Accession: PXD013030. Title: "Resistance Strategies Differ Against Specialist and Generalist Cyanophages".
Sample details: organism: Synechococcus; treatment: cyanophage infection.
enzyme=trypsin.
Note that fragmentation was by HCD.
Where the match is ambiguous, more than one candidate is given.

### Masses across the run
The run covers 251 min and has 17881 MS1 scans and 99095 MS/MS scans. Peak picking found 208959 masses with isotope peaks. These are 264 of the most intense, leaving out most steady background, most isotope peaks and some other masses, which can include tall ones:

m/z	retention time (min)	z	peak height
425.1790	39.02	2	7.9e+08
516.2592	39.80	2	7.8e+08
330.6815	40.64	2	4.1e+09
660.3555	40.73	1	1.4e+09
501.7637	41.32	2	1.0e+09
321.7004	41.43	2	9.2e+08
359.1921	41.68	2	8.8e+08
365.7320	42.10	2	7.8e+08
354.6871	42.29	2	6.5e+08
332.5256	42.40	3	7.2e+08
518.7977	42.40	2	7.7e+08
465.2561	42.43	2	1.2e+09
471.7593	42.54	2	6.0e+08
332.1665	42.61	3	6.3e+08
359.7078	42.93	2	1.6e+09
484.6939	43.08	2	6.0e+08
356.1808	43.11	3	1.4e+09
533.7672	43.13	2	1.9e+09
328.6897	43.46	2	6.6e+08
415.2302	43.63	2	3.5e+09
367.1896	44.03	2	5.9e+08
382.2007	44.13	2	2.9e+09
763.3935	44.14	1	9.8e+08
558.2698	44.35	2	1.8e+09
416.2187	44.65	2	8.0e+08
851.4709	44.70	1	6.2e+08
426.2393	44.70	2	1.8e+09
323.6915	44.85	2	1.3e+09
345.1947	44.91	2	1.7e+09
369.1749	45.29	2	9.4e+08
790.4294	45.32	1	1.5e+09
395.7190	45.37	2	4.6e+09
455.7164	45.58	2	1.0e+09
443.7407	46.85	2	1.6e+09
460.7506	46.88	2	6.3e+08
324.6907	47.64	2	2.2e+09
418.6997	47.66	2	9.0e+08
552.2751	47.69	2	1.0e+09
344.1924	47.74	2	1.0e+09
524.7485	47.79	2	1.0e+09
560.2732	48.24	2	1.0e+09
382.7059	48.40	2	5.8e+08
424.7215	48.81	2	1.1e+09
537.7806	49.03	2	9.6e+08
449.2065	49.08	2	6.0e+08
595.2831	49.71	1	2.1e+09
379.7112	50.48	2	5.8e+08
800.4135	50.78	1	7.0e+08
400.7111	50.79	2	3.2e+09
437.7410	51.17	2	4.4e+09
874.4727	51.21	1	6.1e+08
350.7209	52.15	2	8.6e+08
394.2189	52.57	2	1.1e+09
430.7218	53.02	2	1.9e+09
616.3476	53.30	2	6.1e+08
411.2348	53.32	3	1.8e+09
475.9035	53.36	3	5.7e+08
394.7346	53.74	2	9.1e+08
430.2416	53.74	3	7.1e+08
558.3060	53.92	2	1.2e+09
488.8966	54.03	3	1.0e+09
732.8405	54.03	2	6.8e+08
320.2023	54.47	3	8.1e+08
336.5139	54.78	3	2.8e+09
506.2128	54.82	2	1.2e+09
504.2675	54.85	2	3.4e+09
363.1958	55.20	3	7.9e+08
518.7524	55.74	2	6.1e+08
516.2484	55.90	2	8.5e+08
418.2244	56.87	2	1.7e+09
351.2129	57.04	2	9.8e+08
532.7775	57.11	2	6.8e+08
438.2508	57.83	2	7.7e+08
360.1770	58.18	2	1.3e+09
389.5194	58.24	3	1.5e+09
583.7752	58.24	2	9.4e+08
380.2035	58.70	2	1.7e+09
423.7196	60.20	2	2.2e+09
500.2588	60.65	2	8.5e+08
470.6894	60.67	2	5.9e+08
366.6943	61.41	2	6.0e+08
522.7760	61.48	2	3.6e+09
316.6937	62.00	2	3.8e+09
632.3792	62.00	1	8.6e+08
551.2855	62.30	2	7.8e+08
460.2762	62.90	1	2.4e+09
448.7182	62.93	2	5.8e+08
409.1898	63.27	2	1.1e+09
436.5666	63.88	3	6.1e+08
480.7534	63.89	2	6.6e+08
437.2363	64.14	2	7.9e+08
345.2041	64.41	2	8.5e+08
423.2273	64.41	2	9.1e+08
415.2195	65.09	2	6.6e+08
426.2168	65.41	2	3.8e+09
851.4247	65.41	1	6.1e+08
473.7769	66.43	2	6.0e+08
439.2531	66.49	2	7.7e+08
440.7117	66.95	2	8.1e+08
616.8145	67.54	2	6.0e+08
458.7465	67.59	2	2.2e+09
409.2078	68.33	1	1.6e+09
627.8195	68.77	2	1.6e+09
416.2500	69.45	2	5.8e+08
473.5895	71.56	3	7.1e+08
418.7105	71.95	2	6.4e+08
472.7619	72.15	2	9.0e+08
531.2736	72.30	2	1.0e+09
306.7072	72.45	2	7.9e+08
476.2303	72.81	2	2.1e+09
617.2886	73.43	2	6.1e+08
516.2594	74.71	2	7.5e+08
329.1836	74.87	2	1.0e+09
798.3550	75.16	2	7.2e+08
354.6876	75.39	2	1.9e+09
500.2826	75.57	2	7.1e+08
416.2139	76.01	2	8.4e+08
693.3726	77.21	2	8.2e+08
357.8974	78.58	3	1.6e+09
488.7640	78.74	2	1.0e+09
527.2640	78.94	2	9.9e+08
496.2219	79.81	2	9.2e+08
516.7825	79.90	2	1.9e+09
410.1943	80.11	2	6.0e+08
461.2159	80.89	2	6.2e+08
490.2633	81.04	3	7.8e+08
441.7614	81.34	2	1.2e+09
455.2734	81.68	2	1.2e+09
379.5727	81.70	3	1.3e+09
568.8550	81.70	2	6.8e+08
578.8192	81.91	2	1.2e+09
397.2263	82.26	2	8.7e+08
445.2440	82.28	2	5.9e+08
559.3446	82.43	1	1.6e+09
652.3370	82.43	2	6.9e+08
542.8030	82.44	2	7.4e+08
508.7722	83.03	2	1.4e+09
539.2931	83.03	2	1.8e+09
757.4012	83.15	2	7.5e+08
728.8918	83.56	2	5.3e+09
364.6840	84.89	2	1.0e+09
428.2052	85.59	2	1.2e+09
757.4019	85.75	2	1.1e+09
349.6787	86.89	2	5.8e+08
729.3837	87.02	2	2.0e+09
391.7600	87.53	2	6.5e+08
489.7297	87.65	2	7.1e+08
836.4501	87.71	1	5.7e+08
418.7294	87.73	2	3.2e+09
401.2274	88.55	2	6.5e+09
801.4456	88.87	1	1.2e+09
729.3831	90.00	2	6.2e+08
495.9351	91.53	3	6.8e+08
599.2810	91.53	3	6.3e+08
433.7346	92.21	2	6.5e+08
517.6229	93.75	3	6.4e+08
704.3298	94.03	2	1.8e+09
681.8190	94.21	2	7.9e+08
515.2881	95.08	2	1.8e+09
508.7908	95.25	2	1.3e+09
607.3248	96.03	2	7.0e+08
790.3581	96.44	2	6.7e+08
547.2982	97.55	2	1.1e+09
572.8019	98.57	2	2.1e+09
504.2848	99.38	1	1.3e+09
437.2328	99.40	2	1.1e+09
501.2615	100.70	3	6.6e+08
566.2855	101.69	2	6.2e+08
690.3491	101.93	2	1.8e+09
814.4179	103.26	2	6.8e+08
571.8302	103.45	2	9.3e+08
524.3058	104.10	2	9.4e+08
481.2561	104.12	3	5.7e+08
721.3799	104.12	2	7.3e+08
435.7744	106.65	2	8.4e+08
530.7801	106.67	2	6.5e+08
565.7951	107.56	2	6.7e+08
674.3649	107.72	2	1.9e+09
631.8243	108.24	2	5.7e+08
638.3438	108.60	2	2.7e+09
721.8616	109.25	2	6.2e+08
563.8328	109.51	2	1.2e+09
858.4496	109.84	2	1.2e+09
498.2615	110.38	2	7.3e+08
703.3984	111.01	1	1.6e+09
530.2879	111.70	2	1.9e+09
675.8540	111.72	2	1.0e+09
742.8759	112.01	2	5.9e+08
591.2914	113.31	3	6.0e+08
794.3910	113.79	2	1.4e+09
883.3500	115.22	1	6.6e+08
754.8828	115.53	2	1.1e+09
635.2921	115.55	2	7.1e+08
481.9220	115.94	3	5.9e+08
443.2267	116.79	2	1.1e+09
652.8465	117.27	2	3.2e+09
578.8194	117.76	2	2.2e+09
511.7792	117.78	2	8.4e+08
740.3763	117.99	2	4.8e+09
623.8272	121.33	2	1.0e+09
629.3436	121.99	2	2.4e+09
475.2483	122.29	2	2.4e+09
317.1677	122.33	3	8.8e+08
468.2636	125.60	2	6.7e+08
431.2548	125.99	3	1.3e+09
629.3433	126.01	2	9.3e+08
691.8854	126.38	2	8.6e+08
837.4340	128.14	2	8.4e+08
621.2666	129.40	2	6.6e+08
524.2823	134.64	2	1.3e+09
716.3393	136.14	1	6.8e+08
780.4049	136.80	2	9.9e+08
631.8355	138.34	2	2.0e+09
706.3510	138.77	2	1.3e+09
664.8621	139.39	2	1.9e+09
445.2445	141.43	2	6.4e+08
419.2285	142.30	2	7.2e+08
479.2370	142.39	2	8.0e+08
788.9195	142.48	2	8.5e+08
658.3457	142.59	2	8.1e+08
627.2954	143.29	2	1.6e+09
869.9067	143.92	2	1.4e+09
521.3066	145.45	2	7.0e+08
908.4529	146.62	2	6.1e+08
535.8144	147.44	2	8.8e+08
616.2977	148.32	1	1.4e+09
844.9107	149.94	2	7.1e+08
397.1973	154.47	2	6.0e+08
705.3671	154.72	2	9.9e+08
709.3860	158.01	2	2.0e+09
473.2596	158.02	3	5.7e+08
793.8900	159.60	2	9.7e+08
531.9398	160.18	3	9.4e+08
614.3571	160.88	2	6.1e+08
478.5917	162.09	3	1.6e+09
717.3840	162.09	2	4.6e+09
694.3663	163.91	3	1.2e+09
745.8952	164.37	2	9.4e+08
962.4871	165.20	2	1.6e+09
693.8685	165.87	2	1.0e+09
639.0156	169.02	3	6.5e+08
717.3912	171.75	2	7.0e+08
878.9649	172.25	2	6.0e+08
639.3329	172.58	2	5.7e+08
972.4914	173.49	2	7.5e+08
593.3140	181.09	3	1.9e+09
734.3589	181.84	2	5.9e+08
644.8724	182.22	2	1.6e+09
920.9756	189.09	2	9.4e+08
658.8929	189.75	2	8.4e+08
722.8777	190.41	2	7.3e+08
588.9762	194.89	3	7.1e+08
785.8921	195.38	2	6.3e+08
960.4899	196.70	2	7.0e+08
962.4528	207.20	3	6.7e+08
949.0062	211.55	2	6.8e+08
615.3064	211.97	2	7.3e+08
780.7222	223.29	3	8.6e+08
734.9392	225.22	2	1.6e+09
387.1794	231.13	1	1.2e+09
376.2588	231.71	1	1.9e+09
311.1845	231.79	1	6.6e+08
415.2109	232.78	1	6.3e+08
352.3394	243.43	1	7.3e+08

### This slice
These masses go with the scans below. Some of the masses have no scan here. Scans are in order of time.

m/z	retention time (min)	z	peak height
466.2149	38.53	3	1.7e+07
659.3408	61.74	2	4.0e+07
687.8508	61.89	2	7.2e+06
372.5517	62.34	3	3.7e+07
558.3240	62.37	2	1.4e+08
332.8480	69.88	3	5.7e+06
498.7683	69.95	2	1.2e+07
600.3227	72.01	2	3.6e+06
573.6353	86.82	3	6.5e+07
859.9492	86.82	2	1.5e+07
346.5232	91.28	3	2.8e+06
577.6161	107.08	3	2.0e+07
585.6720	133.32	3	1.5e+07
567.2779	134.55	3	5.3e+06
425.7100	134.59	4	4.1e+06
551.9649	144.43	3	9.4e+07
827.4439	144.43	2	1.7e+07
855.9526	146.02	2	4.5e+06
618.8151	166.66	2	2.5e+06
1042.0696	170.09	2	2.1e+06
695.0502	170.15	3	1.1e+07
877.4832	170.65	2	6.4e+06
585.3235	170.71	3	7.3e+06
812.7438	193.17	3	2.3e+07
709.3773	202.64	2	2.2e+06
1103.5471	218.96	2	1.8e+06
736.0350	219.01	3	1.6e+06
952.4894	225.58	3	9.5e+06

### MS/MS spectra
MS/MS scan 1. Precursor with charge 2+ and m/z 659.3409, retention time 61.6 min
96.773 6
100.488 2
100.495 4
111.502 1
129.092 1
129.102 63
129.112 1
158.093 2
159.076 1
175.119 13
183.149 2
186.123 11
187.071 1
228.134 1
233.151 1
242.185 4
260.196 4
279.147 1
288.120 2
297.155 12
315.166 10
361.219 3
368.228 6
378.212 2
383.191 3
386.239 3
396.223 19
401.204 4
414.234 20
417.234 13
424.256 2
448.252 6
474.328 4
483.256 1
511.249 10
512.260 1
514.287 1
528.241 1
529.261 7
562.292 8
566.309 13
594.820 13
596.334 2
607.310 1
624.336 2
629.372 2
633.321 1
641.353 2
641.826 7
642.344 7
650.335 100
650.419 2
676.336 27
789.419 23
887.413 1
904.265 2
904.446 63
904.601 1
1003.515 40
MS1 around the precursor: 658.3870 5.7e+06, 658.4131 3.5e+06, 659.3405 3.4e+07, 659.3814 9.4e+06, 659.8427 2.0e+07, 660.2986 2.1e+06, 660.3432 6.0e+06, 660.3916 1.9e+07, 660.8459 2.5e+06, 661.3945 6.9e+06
Interpreted peaks: 175.119 = y(1) +R | 361.219 = y(3) +SV | 448.252 = y(4) +S | 562.292 = y(5) +N | 676.336 = y(6) +N | 789.419 = y(7) +L | 904.446 = y(8) +D | 1003.515 = y(9) +V | 566.309 = y(10)²⁺ +K | 594.820 = y(11)²⁺ +G | 187.071 = b(2) +EG | 315.166 = b(3) +K | 414.234 = b(4) +V | 529.261 = b(5) +D | 642.344 = b(6) +L | 158.093 = y(1)-NH3 | 887.413 = y(8)-NH3 | 297.155 = b(3)-H2O | 396.223 = b(4)-H2O | 511.249 = b(5)-H2O | 624.336 = b(6)-H2O | 159.076 = a(2) | 386.239 = a(4) | 650.335 = precursor-H2O²⁺ | 186.123 = internal GK | 228.134 = internal LN | 129.112 = immonium R
Best match: EGKVDLNNSSVR, very strong

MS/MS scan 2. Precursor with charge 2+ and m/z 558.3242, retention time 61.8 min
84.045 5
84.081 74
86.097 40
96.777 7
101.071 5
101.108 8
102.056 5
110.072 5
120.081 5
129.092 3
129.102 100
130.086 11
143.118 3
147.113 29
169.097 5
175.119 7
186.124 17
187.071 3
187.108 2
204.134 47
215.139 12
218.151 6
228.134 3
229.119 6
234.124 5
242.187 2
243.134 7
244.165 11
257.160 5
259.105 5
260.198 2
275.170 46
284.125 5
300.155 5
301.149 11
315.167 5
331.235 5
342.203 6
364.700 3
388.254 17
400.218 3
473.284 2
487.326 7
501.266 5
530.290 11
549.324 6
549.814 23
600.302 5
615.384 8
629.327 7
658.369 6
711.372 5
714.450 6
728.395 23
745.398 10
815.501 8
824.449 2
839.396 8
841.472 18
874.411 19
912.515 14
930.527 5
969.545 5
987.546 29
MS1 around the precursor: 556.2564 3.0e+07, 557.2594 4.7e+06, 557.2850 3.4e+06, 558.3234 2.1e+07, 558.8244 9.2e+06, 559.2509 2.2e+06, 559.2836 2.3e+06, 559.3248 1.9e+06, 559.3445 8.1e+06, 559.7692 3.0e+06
Interpreted peaks: 147.113 = y(1) +K | 204.134 = y(2) +G | 275.170 = y(3) +A | 388.254 = y(4) +I | 487.326 = y(5) +V | 244.165 = y(5)²⁺ | 615.384 = y(6) +Q | 714.450 = y(7) +V | 815.501 = y(8) +T | 930.527 = y(9) +D | 987.546 = y(10) +G | 186.124 = b(2) +KG | 301.149 = b(3) +D | 501.266 = b(5) +TV | 629.327 = b(6) +Q | 315.167 = b(6)²⁺ | 728.395 = b(7) +V | 364.700 = b(7)²⁺ | 841.472 = b(8) +I | 912.515 = b(9) +A | 969.545 = b(10) +G | 129.102 = y(1)-H2O | 130.086 = y(1)-NH3 | 187.108 = y(2)-NH3 | 257.160 = y(3)-H2O | 169.097 = b(2)-NH3 | 284.125 = b(3)-NH3 | 711.372 = b(7)-NH3 | 824.449 = b(8)-NH3 | 101.108 = a(1) | 549.324 = precursor-H2O²⁺ | 549.814 = precursor-NH3²⁺ | 228.134 = internal VQ | 84.045 = immonium Q-NH3 | 84.081 = immonium K-NH3 | 86.097 = immonium L/I | 101.071 = immonium Q
Best match: KGDTVQVIAGK, very strong

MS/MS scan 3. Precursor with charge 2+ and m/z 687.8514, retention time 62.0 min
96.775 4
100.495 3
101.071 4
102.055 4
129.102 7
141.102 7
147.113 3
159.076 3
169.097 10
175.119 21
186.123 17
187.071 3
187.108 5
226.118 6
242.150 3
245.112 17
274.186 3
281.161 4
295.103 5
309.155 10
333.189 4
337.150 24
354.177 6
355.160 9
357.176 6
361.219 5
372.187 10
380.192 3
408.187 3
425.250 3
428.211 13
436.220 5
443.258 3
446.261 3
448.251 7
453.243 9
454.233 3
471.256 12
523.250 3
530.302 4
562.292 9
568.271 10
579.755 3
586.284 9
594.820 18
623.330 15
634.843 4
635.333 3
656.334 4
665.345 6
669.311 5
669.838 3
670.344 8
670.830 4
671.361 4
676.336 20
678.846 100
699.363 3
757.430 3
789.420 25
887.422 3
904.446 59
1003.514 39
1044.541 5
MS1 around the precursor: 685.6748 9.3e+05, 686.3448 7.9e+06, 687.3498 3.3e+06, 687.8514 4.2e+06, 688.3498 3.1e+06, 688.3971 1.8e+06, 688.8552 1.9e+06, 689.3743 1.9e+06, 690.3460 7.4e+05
Relative to scan 1, the neutral mass is about 57.02 Da heavier. Shared peaks include that scan's y(1), y(3), y(4), y(5), y(6), y(7), y(8) and y(9). Moved by the same mass, divided by the ion's charge: that scan's b(3) to 372.187, b(4) to 471.256, b(5) to 586.284, b(6) to 699.363, y(10)²⁺ to 594.820.
Interpreted peaks: 175.119 = y(1) +R | 274.186 = y(2) +V | 361.219 = y(3) +S | 448.251 = y(4) +S | 562.292 = y(5) +N | 676.336 = y(6) +N | 789.420 = y(7) +L | 904.446 = y(8) +D | 1003.514 = y(9) +V | 594.820 = y(10)²⁺ +K[Carbamidomethyl] | 623.330 = y(11)²⁺ +G | 187.071 = b(2) +EG | 372.187 = b(3) +K[Carbamidomethyl] | 471.256 = b(4) +V | 586.284 = b(5) +D | 699.363 = b(6) +L | 887.422 = y(8)-NH3 | 354.177 = b(3)-H2O | 355.160 = b(3)-NH3 | 453.243 = b(4)-H2O | 454.233 = b(4)-NH3 | 568.271 = b(5)-H2O | 102.055 = a(1) | 159.076 = a(2) | 443.258 = a(4) | 678.846 = precursor-H2O²⁺ | 169.097 = internal SV-H2O | 187.108 = internal SV
Best match: EGK[Carbamidomethyl]VDLNNSSVR, moderate; or [Carbamidomethyl]-EGKVDLNNSSVR, very weak

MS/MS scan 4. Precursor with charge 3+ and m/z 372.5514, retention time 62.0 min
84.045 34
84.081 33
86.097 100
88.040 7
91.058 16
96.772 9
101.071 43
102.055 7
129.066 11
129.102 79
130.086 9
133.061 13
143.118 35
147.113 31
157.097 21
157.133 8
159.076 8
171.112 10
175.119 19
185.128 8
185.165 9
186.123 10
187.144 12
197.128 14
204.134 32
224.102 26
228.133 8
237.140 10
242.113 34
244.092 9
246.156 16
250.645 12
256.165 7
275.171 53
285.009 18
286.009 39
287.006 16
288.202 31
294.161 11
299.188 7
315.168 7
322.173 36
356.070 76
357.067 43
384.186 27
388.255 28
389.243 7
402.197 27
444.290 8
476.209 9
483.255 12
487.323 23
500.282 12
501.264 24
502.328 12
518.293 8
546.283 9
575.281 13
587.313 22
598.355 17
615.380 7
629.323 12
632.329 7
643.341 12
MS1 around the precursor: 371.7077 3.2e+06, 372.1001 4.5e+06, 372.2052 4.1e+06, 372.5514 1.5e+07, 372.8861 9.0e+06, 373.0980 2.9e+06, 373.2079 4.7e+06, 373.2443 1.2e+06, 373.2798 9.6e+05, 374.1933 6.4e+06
The same neutral mass as scan 2, at another charge and at about the same time. Shared peaks include scan 2's b(6), b(6)²⁺, y(1), y(2), y(3), y(4), y(5) and y(6).
Interpreted peaks: 147.113 = y(1) +K | 204.134 = y(2) +G | 275.171 = y(3) +A | 388.255 = y(4) +I | 487.323 = y(5) +V | 615.380 = y(6) +Q | 186.123 = b(2) +KG | 402.197 = b(4) +DT | 501.264 = b(5) +V | 629.323 = b(6) +Q | 315.168 = b(6)²⁺ | 129.102 = y(1)-H2O | 130.086 = y(1)-NH3 | 598.355 = y(6)-NH3 | 384.186 = b(4)-H2O | 483.255 = b(5)-H2O | 84.045 = immonium Q-NH3 | 84.081 = immonium K-NH3 | 86.097 = immonium L/I | 88.040 = immonium D | 101.071 = immonium Q
Best match: KGDTVQVIAGK, very strong

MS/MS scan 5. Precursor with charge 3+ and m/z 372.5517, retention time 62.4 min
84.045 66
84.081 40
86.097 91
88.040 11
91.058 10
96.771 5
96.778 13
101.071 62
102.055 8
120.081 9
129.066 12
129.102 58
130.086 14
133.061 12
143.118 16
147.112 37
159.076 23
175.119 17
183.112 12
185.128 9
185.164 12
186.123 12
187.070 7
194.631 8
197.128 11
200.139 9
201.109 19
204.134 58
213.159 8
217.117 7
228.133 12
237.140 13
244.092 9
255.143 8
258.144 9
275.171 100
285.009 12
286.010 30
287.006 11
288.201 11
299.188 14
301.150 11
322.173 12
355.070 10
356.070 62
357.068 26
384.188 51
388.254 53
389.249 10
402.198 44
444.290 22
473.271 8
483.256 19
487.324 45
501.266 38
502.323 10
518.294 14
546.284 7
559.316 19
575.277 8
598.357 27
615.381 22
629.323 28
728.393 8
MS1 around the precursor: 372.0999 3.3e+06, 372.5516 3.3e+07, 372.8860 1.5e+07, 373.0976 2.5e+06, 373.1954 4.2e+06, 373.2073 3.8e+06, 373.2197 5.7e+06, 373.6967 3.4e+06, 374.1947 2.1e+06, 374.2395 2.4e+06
Same neutral mass as scan 2, in a different charge state. Recurring here: scan 2's b(6), b(7), y(1), y(2), y(3), y(4), y(5) and y(6).
Interpreted peaks: 147.112 = y(1) +K | 204.134 = y(2) +G | 275.171 = y(3) +A | 388.254 = y(4) +I | 194.631 = y(4)²⁺ | 487.324 = y(5) +V | 615.381 = y(6) +Q | 186.123 = b(2) +KG | 301.150 = b(3) +D | 402.198 = b(4) +T | 501.266 = b(5) +V | 629.323 = b(6) +Q | 728.393 = b(7) +V | 129.102 = y(1)-H2O | 130.086 = y(1)-NH3 | 258.144 = y(3)-NH3 | 598.357 = y(6)-NH3 | 384.188 = b(4)-H2O | 483.256 = b(5)-H2O | 473.271 = a(5) | 129.066 = internal AG | 185.128 = internal IA | 185.164 = internal VI-CO | 200.139 = internal VQ-CO | 213.159 = internal VI | 228.133 = internal VQ | 84.045 = immonium Q-NH3 | 84.081 = immonium K-NH3 | 86.097 = immonium L/I | 88.040 = immonium D | 101.071 = immonium Q
Best match: KGDTVQVIAGK, very strong

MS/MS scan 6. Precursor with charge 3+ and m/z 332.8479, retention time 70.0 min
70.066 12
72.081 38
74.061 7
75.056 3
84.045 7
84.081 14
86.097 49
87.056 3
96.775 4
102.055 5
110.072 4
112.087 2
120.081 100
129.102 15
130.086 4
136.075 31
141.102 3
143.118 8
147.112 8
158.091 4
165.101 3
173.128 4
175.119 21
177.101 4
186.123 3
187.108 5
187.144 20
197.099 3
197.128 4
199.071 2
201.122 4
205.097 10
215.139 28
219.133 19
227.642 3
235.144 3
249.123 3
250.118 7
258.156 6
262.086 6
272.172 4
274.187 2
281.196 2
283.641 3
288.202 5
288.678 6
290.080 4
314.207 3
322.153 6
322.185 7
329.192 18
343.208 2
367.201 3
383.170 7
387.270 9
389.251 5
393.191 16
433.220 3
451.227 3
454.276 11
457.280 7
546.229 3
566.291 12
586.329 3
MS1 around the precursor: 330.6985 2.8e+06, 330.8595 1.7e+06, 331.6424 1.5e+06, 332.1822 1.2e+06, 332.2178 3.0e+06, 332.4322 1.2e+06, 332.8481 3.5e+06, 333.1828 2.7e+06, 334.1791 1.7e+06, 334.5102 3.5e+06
Interpreted peaks: 175.119 = y(1) +R | 322.153 = y(2) +M[Oxidation] | 393.191 = y(3) +A | 197.099 = y(3)²⁺ | 186.123 = b(2) +GK | 457.280 = b(5) +LTG | 158.091 = y(1)-NH3 | 258.156 = y(2)-CH4SO | 165.101 = y(3)-CH4SO²⁺ | 281.196 = b(3)-H2O | 141.102 = b(3)-H2O²⁺ | 586.329 = b(6)-H2O | 329.192 = b(7)-H2O²⁺ | 74.061 = immonium T | 84.081 = immonium K-NH3 | 86.097 = immonium L/I | 112.087 = immonium R-NH3 | 120.081 = immonium F
Best match: GKLTGFAM[Oxidation]R, strong

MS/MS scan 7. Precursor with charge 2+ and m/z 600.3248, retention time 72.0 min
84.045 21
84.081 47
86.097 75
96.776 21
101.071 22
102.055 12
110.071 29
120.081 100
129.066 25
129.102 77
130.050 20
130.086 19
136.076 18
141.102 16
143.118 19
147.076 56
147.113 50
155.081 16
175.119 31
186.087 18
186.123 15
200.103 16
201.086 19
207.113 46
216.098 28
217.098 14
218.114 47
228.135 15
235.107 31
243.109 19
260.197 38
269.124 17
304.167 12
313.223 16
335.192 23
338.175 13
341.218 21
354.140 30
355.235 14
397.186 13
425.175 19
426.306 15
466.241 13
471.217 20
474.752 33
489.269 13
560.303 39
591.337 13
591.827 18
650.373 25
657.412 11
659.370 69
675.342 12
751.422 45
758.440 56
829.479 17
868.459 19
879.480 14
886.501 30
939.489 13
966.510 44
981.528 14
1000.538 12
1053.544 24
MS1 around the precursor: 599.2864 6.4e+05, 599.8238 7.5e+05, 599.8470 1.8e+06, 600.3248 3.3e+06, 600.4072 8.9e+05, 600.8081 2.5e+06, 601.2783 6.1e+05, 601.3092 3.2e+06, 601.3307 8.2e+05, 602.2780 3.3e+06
Interpreted peaks: 147.113 = y(1) +K | 489.269 = y(4) +ENV | 560.303 = y(5) +A | 659.370 = y(6) +V | 758.440 = y(7) +V | 829.479 = y(8) +A | 886.501 = y(9) +G | 1000.538 = y(10) +N | 129.066 = b(2) +AG | 200.103 = b(3) +A | 1053.544 = b(12) | 129.102 = y(1)-H2O | 130.086 = y(1)-NH3 | 354.140 = b(5)-NH3 | 425.175 = b(6)-NH3 | 101.071 = a(2) | 228.135 = internal GAV | 243.109 = internal GAN | 341.218 = internal AVVA | 84.045 = immonium E-H2O | 84.081 = immonium K-NH3 | 102.055 = immonium E
Best match: AGANGAVVAENVK, very strong

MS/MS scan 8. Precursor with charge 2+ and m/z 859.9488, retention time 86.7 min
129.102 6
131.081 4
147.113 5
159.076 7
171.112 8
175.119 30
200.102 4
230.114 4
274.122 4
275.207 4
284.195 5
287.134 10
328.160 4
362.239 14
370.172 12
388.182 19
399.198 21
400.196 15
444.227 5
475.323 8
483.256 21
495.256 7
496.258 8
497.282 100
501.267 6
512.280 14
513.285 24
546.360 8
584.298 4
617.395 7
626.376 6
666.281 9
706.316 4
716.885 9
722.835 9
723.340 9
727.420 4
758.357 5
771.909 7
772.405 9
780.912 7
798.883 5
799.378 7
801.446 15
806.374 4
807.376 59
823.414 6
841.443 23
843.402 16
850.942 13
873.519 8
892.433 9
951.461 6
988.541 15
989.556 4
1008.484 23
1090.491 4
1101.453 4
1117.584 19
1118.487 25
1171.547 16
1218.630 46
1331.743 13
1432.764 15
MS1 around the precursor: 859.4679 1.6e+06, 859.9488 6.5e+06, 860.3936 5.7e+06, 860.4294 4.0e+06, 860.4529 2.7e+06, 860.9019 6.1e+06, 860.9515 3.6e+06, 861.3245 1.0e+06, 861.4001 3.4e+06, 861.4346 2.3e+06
Interpreted peaks: 147.113 = y(1) +K | 275.207 = y(2) +K | 362.239 = y(3) +S | 475.323 = y(4) +L | 546.360 = y(5) +A | 617.395 = y(6) +A | 873.519 = y(8) +QQ | 988.541 = y(9) +D | 1117.584 = y(10) +E | 1218.630 = y(11) +T | 1432.764 = y(13) +TL | 716.885 = y(13)²⁺ | 780.912 = y(14)²⁺ +Q | 159.076 = b(2) +SA | 287.134 = b(3) +Q | 388.182 = b(4) +T | 501.267 = b(5) +L | 129.102 = y(1)-H2O | 771.909 = y(14)-H2O²⁺ | 772.405 = y(14)-NH3²⁺ | 370.172 = b(4)-H2O | 483.256 = b(5)-H2O | 584.298 = b(6)-H2O | 131.081 = a(2) | 850.942 = precursor-H2O²⁺ | 328.160 = internal QQA | 399.198 = internal QQAA
Best match: SAQTLTEDQQAALSKK, very strong

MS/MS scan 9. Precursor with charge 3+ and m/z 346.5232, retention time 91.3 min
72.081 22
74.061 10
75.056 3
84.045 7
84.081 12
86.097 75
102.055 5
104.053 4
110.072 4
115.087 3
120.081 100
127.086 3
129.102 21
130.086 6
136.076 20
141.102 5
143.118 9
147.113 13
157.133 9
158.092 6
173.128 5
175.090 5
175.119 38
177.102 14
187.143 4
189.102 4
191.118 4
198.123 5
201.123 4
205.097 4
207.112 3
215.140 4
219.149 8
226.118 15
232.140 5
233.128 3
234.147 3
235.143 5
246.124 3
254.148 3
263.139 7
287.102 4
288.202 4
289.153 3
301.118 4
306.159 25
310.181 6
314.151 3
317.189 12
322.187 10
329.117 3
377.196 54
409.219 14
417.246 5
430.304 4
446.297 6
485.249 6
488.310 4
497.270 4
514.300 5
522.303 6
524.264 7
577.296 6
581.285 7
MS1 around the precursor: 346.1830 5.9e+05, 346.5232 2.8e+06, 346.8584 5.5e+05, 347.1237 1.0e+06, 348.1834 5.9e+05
Interpreted peaks: 175.119 = y(1) +R | 306.159 = y(2) +M | 377.196 = y(3) +A | 189.102 = y(3)²⁺ | 524.264 = y(4) +F | 581.285 = y(5) +G | 514.300 = b(5) | 158.092 = y(1)-NH3 | 226.118 = b(2)-NH3 | 497.270 = b(5)-NH3 | 177.102 = internal GF-CO | 187.143 = internal LT-CO | 205.097 = internal GF | 215.140 = internal LT | 74.061 = immonium T | 84.081 = immonium K-NH3 | 86.097 = immonium L/I | 104.053 = immonium M | 120.081 = immonium F
Best match: [Carbamidomethyl]-GKLTGFAMR, weak; or GK[Carbamidomethyl]LTGFAMR, very weak

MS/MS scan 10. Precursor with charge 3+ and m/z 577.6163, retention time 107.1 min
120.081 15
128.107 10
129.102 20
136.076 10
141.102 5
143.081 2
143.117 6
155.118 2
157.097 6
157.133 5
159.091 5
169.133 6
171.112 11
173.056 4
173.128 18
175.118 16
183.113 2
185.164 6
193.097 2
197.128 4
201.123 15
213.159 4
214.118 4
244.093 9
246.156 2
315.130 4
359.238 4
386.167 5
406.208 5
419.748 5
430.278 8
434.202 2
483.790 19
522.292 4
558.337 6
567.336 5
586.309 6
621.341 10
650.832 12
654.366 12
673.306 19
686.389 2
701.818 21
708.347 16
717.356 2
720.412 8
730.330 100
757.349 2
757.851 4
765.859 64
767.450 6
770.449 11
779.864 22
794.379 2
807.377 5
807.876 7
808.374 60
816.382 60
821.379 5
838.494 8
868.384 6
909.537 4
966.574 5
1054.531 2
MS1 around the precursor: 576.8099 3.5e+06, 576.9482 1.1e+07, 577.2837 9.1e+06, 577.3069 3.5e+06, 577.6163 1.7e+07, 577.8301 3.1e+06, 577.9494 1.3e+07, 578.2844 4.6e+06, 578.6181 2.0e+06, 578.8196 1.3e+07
Interpreted peaks: 175.118 = y(1) +R | 717.356 = y(5) | 673.306 = y(10)²⁺ | 701.818 = y(11)²⁺ +G | 730.330 = y(12)²⁺ +G | 779.864 = y(13)²⁺ +V | 808.374 = y(14)²⁺ +G | 171.112 = b(2) +LG | 143.117 = a(2) | 214.118 = internal GVG | 159.091 = immonium W
Best match: LGVGGPSWEEQERER via the M+2 peak, very strong

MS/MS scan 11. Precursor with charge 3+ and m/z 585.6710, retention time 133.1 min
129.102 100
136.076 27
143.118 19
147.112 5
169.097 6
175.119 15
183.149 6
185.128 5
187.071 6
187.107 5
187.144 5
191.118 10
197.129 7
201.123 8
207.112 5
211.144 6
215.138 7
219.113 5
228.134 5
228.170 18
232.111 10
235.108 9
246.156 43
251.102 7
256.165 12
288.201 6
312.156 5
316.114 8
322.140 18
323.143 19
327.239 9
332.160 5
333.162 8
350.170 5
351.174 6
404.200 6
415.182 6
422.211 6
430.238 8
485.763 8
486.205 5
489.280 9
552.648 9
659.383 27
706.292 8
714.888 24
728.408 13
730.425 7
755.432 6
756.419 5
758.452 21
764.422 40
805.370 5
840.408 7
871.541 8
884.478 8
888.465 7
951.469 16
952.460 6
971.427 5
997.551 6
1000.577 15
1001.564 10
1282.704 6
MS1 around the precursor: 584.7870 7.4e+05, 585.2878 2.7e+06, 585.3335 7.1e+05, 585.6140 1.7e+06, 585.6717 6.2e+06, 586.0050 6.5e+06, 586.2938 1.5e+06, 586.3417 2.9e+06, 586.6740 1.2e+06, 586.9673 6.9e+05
Interpreted peaks: 175.119 = y(1) +R | 246.156 = y(2) +A | 489.280 = y(4) +KD | 659.383 = y(6) +GI | 758.452 = y(7) +V | 871.541 = y(8) +I | 1000.577 = y(9) +E | 714.888 = y(13)²⁺ | 764.422 = y(14)²⁺ +V | 552.648 = y(15)³⁺ +K | 228.170 = b(2) +VK | 327.239 = b(3) +V | 755.432 = b(7) | 884.478 = b(8) +E | 997.551 = b(9) +I | 211.144 = b(2)-NH3 | 316.114 = internal GEE | 415.182 = internal VGEE
Best match: VKVGEEIEIVGIKDAR, very strong

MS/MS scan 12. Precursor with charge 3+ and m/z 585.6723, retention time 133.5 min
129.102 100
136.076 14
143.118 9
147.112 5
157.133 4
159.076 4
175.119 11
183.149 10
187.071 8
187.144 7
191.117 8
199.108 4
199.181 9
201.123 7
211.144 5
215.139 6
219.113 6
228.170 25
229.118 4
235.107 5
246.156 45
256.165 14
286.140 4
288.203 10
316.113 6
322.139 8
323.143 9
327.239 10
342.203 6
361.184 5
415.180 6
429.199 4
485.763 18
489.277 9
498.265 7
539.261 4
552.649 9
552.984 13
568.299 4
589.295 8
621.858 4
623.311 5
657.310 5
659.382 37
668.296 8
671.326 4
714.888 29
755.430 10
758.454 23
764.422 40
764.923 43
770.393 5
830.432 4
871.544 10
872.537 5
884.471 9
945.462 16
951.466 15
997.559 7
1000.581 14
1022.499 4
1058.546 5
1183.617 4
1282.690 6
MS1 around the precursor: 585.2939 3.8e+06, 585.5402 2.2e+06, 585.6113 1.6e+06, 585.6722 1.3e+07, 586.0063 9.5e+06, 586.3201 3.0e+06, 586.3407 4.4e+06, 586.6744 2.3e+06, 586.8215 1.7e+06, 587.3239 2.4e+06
The same precursor as scan 11 and at about the same time. The peaks in common include that scan's y(4), y(6), y(7), y(8), y(9), y(13)²⁺, y(14)²⁺ and y(15)³⁺.
Interpreted peaks: 175.119 = y(1) +R | 246.156 = y(2) +A | 361.184 = y(3) +D | 489.277 = y(4) +K | 659.382 = y(6) +GI | 758.454 = y(7) +V | 871.544 = y(8) +I | 1000.581 = y(9) +E | 621.858 = y(11)²⁺ +EI | 714.888 = y(13)²⁺ +GE | 764.422 = y(14)²⁺ +V | 552.649 = y(15)³⁺ +K | 228.170 = b(2) +VK | 327.239 = b(3) +V | 755.430 = b(7) | 884.471 = b(8) +E | 997.559 = b(9) +I | 211.144 = b(2)-NH3 | 286.140 = internal VGE | 316.113 = internal GEE | 342.203 = internal EIV | 415.180 = internal VGEE | 429.199 = internal GEEI | 552.984 = y(15)³⁺ iso1 | 764.923 = y(14)²⁺ iso1
Best match: VKVGEEIEIVGIKDAR, very strong

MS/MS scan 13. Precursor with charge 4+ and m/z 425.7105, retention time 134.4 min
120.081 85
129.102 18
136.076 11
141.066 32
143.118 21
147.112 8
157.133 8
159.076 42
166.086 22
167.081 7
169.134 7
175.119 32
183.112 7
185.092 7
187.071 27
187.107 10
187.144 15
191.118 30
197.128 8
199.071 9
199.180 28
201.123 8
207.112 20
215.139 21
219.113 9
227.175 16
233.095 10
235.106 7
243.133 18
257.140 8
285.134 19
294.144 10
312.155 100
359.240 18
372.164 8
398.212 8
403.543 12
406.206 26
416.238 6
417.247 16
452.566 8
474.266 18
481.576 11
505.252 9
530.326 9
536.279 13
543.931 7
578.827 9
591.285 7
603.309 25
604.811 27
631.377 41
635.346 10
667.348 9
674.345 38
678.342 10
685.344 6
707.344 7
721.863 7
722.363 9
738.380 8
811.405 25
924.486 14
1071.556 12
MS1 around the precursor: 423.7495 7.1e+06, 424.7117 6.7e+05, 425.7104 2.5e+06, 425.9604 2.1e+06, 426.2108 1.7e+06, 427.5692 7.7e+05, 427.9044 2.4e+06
Interpreted peaks: 175.119 = y(1) +R | 359.240 = y(3) +IA | 474.266 = y(4) +D | 603.309 = y(5) +E | 674.345 = y(6) +A | 811.405 = y(7) +H | 406.206 = y(7)²⁺ | 924.486 = y(8) +I | 1071.556 = y(9) +F | 536.279 = y(9)²⁺ | 604.811 = y(10)²⁺ +H | 403.543 = y(10)³⁺ | 678.342 = y(11)²⁺ +F | 452.566 = y(11)³⁺ | 721.863 = y(12)²⁺ +S | 481.576 = y(12)³⁺ | 505.252 = y(13)³⁺ +A | 187.071 = b(2) +AD | 159.076 = a(2) | 207.112 = internal SF-CO | 235.106 = internal SF | 257.140 = internal FH-CO | 285.134 = internal FH | 372.164 = internal SFH | 120.081 = immonium F | 722.363 = y(12)²⁺ iso1
Best match: ADASFHFIHAEDIAR, very strong

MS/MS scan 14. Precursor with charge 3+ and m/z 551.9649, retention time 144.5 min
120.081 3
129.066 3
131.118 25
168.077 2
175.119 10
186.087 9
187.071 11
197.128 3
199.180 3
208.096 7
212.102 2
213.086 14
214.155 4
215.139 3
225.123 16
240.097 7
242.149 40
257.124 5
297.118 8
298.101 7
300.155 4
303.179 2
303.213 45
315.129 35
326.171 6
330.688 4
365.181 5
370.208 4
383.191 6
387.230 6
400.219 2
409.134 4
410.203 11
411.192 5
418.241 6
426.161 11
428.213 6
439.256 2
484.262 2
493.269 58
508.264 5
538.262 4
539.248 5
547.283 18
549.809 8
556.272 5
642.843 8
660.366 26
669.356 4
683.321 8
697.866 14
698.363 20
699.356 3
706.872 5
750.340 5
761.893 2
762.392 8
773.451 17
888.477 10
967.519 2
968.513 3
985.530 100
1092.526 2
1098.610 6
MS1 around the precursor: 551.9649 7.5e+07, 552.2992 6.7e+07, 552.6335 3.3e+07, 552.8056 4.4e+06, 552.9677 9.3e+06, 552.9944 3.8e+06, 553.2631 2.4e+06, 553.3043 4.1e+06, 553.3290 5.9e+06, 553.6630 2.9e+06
Interpreted peaks: 175.119 = y(1) +R | 303.213 = y(2) +K | 418.241 = y(3) +D | 547.283 = y(4) +E | 660.366 = y(5) +L | 330.688 = y(5)²⁺ | 773.451 = y(6) +I | 387.230 = y(6)²⁺ | 888.477 = y(7) +D | 985.530 = y(8) +P | 493.269 = y(8)²⁺ | 1098.610 = y(9) +I | 549.809 = y(9)²⁺ | 642.843 = y(11)²⁺ +GE | 706.872 = y(12)²⁺ +Q | 242.149 = b(2) +IQ | 370.208 = b(3) +Q | 556.272 = b(5) +GE | 669.356 = b(6) +I | 967.519 = y(8)-H2O | 968.513 = y(8)-NH3 | 484.262 = y(8)-H2O²⁺ | 697.866 = y(12)-H2O²⁺ | 698.363 = y(12)-NH3²⁺ | 761.893 = y(13)-H2O²⁺ | 762.392 = y(13)-NH3²⁺ | 225.123 = b(2)-NH3 | 410.203 = b(4)-NH3 | 538.262 = b(5)-H2O | 539.248 = b(5)-NH3 | 214.155 = a(2) | 186.087 = internal QG | 187.071 = internal GE | 213.086 = internal PD | 257.124 = internal QQ | 297.118 = internal QGE-H2O | 300.155 = internal GEI | 315.129 = internal QGE | 326.171 = internal IPD | 428.213 = internal QGEI | 439.256 = internal IPDI | 683.321 = internal PDILED
Best match: IQQGEIPDILEDKR, very strong

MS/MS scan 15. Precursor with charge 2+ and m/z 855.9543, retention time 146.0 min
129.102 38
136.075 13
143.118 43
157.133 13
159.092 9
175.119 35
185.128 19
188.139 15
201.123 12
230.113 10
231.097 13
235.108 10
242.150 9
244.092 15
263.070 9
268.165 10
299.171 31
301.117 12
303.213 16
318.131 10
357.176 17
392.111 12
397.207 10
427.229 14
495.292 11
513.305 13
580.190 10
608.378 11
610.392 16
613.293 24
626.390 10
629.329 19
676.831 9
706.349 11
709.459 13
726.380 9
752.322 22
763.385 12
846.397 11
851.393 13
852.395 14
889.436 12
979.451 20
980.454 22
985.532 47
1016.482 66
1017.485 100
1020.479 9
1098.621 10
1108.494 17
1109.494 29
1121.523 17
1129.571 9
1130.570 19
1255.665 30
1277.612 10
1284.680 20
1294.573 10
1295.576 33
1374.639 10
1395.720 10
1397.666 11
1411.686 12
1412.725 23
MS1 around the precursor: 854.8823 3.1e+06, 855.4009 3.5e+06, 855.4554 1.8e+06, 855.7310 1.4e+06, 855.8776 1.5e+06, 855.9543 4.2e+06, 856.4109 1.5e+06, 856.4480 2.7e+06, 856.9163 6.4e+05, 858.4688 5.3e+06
Interpreted peaks: 175.119 = y(1) +R | 303.213 = y(2) +K | 985.532 = y(8) | 1098.621 = y(9) +I | 1284.680 = y(11) +GE | 1412.725 = y(12) +Q | 299.171 = b(2) +[Carbamidomethyl]-IQ | 427.229 = b(3) +Q | 613.293 = b(5) +GE | 726.380 = b(6) +I | 1395.720 = y(12)-NH3 | 143.118 = a(1) | 397.207 = internal GEIP
Best match: [Carbamidomethyl]-IQQGEIPDILEDKR, very weak

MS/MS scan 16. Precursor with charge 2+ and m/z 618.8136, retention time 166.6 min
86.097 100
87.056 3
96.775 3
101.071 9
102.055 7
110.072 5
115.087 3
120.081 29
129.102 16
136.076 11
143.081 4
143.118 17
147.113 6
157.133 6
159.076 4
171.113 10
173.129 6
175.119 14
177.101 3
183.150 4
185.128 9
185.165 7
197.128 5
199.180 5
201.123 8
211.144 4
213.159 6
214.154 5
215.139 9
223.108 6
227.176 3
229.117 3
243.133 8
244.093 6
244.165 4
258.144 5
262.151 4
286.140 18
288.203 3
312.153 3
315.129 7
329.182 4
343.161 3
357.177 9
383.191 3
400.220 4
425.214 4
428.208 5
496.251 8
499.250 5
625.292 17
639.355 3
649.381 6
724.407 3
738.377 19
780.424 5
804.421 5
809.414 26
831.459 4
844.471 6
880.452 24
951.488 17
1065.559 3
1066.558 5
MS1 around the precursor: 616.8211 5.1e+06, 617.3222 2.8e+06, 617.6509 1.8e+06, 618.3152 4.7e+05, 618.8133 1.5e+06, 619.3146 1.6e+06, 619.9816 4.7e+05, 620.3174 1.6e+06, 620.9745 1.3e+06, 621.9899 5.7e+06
Interpreted peaks: 175.119 = y(1) +R | 262.151 = y(2) +S | 425.214 = y(3) +Y | 496.251 = y(4) +A | 625.292 = y(5) +E | 738.377 = y(6) +L | 809.414 = y(7) +A | 880.452 = y(8) +A | 951.488 = y(9) +A | 286.140 = b(3) +GDI | 357.177 = b(4) +A | 428.208 = b(5) +A | 499.250 = b(6) +A | 258.144 = a(3) | 329.182 = a(4) | 400.220 = a(5) | 115.087 = internal AA-CO | 143.081 = internal AA | 157.133 = internal IA-CO | 185.128 = internal IA | 201.123 = internal DI-CO | 215.139 = internal LE-CO | 229.117 = internal DI | 243.133 = internal LE | 86.097 = immonium L/I | 102.055 = immonium E | 136.076 = immonium Y
Best match: GDIAAALEAYSR, very strong

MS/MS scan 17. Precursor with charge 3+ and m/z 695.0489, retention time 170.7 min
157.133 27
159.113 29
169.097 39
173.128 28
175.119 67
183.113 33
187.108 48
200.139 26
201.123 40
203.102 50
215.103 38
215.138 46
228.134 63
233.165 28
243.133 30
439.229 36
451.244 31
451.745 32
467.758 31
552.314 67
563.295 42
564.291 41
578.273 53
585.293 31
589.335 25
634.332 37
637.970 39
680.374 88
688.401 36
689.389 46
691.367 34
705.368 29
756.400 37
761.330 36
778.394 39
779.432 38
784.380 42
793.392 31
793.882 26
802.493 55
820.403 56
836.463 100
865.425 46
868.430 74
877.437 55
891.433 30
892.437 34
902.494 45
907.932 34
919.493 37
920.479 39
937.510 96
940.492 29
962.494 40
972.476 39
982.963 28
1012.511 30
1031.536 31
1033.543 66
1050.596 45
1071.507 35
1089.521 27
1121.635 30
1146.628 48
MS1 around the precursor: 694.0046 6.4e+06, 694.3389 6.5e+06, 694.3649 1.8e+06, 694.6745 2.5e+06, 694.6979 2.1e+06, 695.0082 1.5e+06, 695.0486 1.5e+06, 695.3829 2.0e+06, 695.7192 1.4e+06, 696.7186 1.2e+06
Interpreted peaks: 175.119 = y(1) +R | 439.229 = y(3) +TY | 552.314 = y(4) +L | 680.374 = y(5) +Q | 836.463 = y(7) +GV | 937.510 = y(8) +T | 1050.596 = y(9) +L | 1121.635 = y(10) +A | 228.134 = b(2) +LN | 1033.543 = b(10) | 1146.628 = b(11) +L | 919.493 = y(8)-H2O | 920.479 = y(8)-NH3 | 200.139 = a(2)
Best match: LNEAALHNVALTGVQLTYR, very strong

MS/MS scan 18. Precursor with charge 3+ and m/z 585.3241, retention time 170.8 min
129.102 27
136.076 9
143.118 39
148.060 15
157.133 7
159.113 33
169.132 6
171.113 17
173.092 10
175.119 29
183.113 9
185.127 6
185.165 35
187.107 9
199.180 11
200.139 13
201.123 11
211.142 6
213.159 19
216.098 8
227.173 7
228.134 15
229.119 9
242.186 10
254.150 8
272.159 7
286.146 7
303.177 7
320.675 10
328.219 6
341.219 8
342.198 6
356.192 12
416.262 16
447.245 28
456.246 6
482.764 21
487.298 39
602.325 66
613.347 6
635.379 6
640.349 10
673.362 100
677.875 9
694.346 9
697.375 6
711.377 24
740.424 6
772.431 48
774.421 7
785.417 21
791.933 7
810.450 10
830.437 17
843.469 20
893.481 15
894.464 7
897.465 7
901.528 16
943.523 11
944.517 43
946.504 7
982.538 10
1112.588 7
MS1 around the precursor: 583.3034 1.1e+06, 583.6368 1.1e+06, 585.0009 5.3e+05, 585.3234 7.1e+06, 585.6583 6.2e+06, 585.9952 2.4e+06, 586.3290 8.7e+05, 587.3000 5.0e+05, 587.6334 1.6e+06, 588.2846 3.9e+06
Interpreted peaks: 175.119 = y(1) +R | 303.177 = y(2) +Q | 416.262 = y(3) +I | 487.298 = y(4) +A | 602.325 = y(5) +D | 673.362 = y(6) +A | 772.431 = y(7) +V | 843.469 = y(8) +A | 944.517 = y(9) +T | 213.159 = b(2) +VI | 711.377 = b(7) | 810.450 = b(8) +V | 982.538 = b(10) +TA | 694.346 = b(7)-NH3 | 893.481 = b(9)-H2O | 894.464 = b(9)-NH3 | 185.165 = a(2) | 242.186 = a(3) | 143.118 = internal IG-CO | 157.133 = internal AI-CO | 171.113 = internal IG | 173.092 = internal TA | 183.113 = internal VT-H2O | 185.127 = internal AI | 201.123 = internal VT | 254.150 = internal AVT-H2O | 272.159 = internal AVT
Best match: VIGQNQAVTAVADAIQR, very strong

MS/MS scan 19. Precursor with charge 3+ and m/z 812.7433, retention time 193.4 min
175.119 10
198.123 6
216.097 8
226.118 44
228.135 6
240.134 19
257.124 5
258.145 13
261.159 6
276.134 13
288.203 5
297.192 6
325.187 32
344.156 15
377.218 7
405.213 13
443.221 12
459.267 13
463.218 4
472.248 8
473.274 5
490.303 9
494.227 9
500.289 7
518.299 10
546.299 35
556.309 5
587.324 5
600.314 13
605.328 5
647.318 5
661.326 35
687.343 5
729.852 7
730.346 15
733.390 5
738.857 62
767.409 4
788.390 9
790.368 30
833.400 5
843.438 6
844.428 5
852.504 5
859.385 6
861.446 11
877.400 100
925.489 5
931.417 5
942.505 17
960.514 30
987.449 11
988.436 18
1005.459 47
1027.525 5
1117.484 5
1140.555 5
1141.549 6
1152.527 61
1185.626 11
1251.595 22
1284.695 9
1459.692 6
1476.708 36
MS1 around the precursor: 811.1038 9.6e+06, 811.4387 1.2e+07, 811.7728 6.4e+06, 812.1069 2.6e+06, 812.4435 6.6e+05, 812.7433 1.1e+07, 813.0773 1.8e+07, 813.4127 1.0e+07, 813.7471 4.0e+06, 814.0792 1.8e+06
Interpreted peaks: 175.119 = y(1) +R | 288.203 = y(2) +I | 459.267 = y(4) +GN | 546.299 = y(5) +S | 661.326 = y(6) +D | 790.368 = y(7) +E | 877.400 = y(8) +S | 1005.459 = y(9) +Q | 1152.527 = y(10) +F | 1251.595 = y(11) +V | 1476.708 = y(13) +PQ | 738.857 = y(13)²⁺ | 788.390 = y(14)²⁺ +V | 258.145 = b(3) +GSL | 405.213 = b(4) +F | 518.299 = b(5) +L | 605.328 = b(6) +S | 733.390 = b(7) +Q | 861.446 = b(8) +Q | 960.514 = b(9) +V | 1185.626 = b(11) +PQ | 1284.695 = b(12) +V | 859.385 = y(8)-H2O | 987.449 = y(9)-H2O | 988.436 = y(9)-NH3 | 494.227 = y(9)-H2O²⁺ | 1459.692 = y(13)-NH3 | 729.852 = y(13)-H2O²⁺ | 730.346 = y(13)-NH3²⁺ | 240.134 = b(3)-H2O | 500.289 = b(5)-H2O | 587.324 = b(6)-H2O | 843.438 = b(8)-H2O | 942.505 = b(9)-H2O | 377.218 = a(4) | 490.303 = a(5) | 198.123 = internal PQ-CO | 216.097 = internal SQ | 226.118 = internal PQ | 228.135 = internal QV | 257.124 = internal QQ | 261.159 = internal LF | 276.134 = internal FQ | 325.187 = internal QVP | 344.156 = internal SQQ | 600.314 = internal PQVFQ | 687.343 = internal PQVFQS
Best match: GSLFLSQQVPQVFQSEDSGNIR, very strong

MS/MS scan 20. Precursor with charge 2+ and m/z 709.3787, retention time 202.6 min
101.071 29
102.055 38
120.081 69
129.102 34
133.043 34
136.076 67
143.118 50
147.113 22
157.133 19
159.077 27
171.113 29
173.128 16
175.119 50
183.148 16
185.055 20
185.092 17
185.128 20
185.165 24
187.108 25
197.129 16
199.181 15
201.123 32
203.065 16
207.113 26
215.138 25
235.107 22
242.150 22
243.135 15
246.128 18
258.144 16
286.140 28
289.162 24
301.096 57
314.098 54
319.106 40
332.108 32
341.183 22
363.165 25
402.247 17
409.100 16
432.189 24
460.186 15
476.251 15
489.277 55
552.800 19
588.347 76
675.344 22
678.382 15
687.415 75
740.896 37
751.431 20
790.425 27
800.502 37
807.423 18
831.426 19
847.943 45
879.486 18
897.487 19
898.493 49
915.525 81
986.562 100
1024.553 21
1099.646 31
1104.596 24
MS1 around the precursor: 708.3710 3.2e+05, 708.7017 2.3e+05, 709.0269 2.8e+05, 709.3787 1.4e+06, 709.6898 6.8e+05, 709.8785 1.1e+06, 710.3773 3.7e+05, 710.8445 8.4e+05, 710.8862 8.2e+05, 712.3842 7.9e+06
Interpreted peaks: 175.119 = y(1) +R | 289.162 = y(3) +GG | 402.247 = y(4) +L | 489.277 = y(5) +S | 588.347 = y(6) +V | 687.415 = y(7) +V | 800.502 = y(8) +L | 915.525 = y(9) +D | 986.562 = y(10) +A | 1099.646 = y(11) +L | 159.077 = b(2) +AS | 319.106 = b(3) +C[Carbamidomethyl] | 432.189 = b(4) +L | 898.493 = y(9)-NH3 | 301.096 = b(3)-H2O | 258.144 = internal SLG | 460.186 = internal C[Carbamidomethyl]LAD | 133.043 = immonium C(cam)
Best match: ASC[Carbamidomethyl]LADLVVSLGGR, very strong

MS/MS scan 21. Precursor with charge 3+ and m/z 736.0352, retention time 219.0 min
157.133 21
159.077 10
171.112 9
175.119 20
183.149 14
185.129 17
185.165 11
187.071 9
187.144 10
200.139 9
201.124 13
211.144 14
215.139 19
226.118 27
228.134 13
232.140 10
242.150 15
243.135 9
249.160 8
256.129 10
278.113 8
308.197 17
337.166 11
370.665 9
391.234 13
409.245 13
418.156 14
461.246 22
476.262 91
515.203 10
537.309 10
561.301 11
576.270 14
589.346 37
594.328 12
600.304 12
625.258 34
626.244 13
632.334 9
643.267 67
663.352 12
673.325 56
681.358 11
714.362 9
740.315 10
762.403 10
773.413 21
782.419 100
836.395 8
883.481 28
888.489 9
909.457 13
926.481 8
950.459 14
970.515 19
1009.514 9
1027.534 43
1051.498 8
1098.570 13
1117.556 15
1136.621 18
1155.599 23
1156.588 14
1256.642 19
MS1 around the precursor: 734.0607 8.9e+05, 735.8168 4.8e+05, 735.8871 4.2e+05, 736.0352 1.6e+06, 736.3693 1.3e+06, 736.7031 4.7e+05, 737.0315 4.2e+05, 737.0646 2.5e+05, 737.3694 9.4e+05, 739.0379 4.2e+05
Interpreted peaks: 175.119 = y(1) +R | 232.140 = y(2) +G | 476.262 = y(4) +PF | 589.346 = y(5) +L | 883.481 = y(7) +FF | 970.515 = y(8) +S | 1027.534 = y(9) +G | 1098.570 = y(10) +A | 1155.599 = y(11) +G | 1256.642 = y(12) +T | 782.419 = y(15)²⁺ +PPL | 418.156 = b(4) | 515.203 = b(5) +P | 643.267 = b(6) +Q | 740.315 = b(7) +P | 950.459 = b(9) +PL | 1051.498 = b(10) +T | 1009.514 = y(9)-H2O | 773.413 = y(15)-H2O²⁺ | 625.258 = b(6)-H2O | 626.244 = b(6)-NH3 | 159.077 = internal TG | 183.149 = internal PL-CO | 187.144 = internal LT-CO | 211.144 = internal PL | 215.139 = internal LT | 226.118 = internal PQ | 308.197 = internal PPL | 409.245 = internal PPLT
Best match: QSDSPQPPLTGAGSFFLPFGR, very strong

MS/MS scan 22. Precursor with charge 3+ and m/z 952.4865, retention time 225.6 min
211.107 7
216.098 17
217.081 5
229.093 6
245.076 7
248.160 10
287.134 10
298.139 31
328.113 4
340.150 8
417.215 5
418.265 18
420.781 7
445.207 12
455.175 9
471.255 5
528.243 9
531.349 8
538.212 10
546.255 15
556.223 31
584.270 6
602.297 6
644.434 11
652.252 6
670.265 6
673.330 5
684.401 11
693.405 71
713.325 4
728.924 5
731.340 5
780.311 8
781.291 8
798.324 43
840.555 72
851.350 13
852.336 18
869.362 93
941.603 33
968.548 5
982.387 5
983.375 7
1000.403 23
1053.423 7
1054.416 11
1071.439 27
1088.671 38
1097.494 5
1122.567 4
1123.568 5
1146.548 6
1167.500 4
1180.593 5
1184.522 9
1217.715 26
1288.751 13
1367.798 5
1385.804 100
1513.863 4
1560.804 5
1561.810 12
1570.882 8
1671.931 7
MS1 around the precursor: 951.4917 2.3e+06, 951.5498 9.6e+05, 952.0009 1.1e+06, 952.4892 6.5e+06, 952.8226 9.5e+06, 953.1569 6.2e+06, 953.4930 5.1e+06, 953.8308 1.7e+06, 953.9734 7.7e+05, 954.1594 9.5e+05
Interpreted peaks: 248.160 = y(2) +TK | 418.265 = y(4) +GI | 531.349 = y(5) +L | 644.434 = y(6) +L | 840.555 = y(8) +PV | 420.781 = y(8)²⁺ | 941.603 = y(9) +T | 1088.671 = y(10) +F | 1217.715 = y(11) +E | 1288.751 = y(12) +A | 1385.804 = y(13) +P | 693.405 = y(13)²⁺ | 728.924 = y(14)²⁺ +A | 1513.863 = y(15) +G | 1570.882 = y(16) +G | 1671.931 = y(17) +T | 211.107 = b(2) +[Gln->pyro-Glu]-QV | 340.150 = b(3) +E | 455.175 = b(4) +D | 556.223 = b(5) +T | 670.265 = b(6) +N | 798.324 = b(7) +Q | 869.362 = b(8) +A | 1000.403 = b(9) +M | 1071.439 = b(10) +A | 1184.522 = b(11) +I | 1367.798 = y(13)-H2O | 684.401 = y(13)-H2O²⁺ | 538.212 = b(5)-H2O | 652.252 = b(6)-H2O | 780.311 = b(7)-H2O | 851.350 = b(8)-H2O | 852.336 = b(8)-NH3 | 982.387 = b(9)-H2O | 983.375 = b(9)-NH3 | 1053.423 = b(10)-H2O | 1054.416 = b(10)-NH3 | 1167.500 = b(11)-NH3 | 216.098 = internal TN | 217.081 = internal DT | 245.076 = internal ED | 287.134 = internal TGGA | 298.139 = internal PAE | 417.215 = internal MAIT | 445.207 = internal PAEF | 546.255 = internal PAEFT
Best match: [Gln->pyro-Glu]-QVEDTNQAMAITGGAPAEFTPVLLGITK, very strong

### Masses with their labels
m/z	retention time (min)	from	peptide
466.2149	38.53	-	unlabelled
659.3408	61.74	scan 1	EGKVDLNNSSVR
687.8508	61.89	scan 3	EGK[Carbamidomethyl]VDLNNSSVR (uncertain)
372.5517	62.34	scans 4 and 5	KGDTVQVIAGK
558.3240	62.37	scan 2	KGDTVQVIAGK
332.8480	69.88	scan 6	GKLTGFAM[Oxidation]R
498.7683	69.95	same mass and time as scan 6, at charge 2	GKLTGFAM[Oxidation]R
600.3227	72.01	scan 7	AGANGAVVAENVK
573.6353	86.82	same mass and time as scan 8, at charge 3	SAQTLTEDQQAALSKK
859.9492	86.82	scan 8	SAQTLTEDQQAALSKK
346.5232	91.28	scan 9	[Carbamidomethyl]-GKLTGFAMR (uncertain)
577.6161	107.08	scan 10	LGVGGPSWEEQERER via the M+2 peak
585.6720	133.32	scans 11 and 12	VKVGEEIEIVGIKDAR
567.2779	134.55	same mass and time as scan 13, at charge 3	ADASFHFIHAEDIAR
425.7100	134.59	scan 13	ADASFHFIHAEDIAR
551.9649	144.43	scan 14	IQQGEIPDILEDKR
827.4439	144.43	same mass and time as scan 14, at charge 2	IQQGEIPDILEDKR
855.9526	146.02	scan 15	[Carbamidomethyl]-IQQGEIPDILEDKR (only a guess)
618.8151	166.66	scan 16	GDIAAALEAYSR
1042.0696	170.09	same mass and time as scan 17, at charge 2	LNEAALHNVALTGVQLTYR
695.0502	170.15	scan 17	LNEAALHNVALTGVQLTYR
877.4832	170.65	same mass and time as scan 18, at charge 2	VIGQNQAVTAVADAIQR
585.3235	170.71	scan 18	VIGQNQAVTAVADAIQR
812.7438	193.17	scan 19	GSLFLSQQVPQVFQSEDSGNIR
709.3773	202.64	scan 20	ASC[Carbamidomethyl]LADLVVSLGGR
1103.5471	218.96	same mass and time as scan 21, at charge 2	QSDSPQPPLTGAGSFFLPFGR
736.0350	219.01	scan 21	QSDSPQPPLTGAGSFFLPFGR
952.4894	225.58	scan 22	[Gln->pyro-Glu]-QVEDTNQAMAITGGAPAEFTPVLLGITK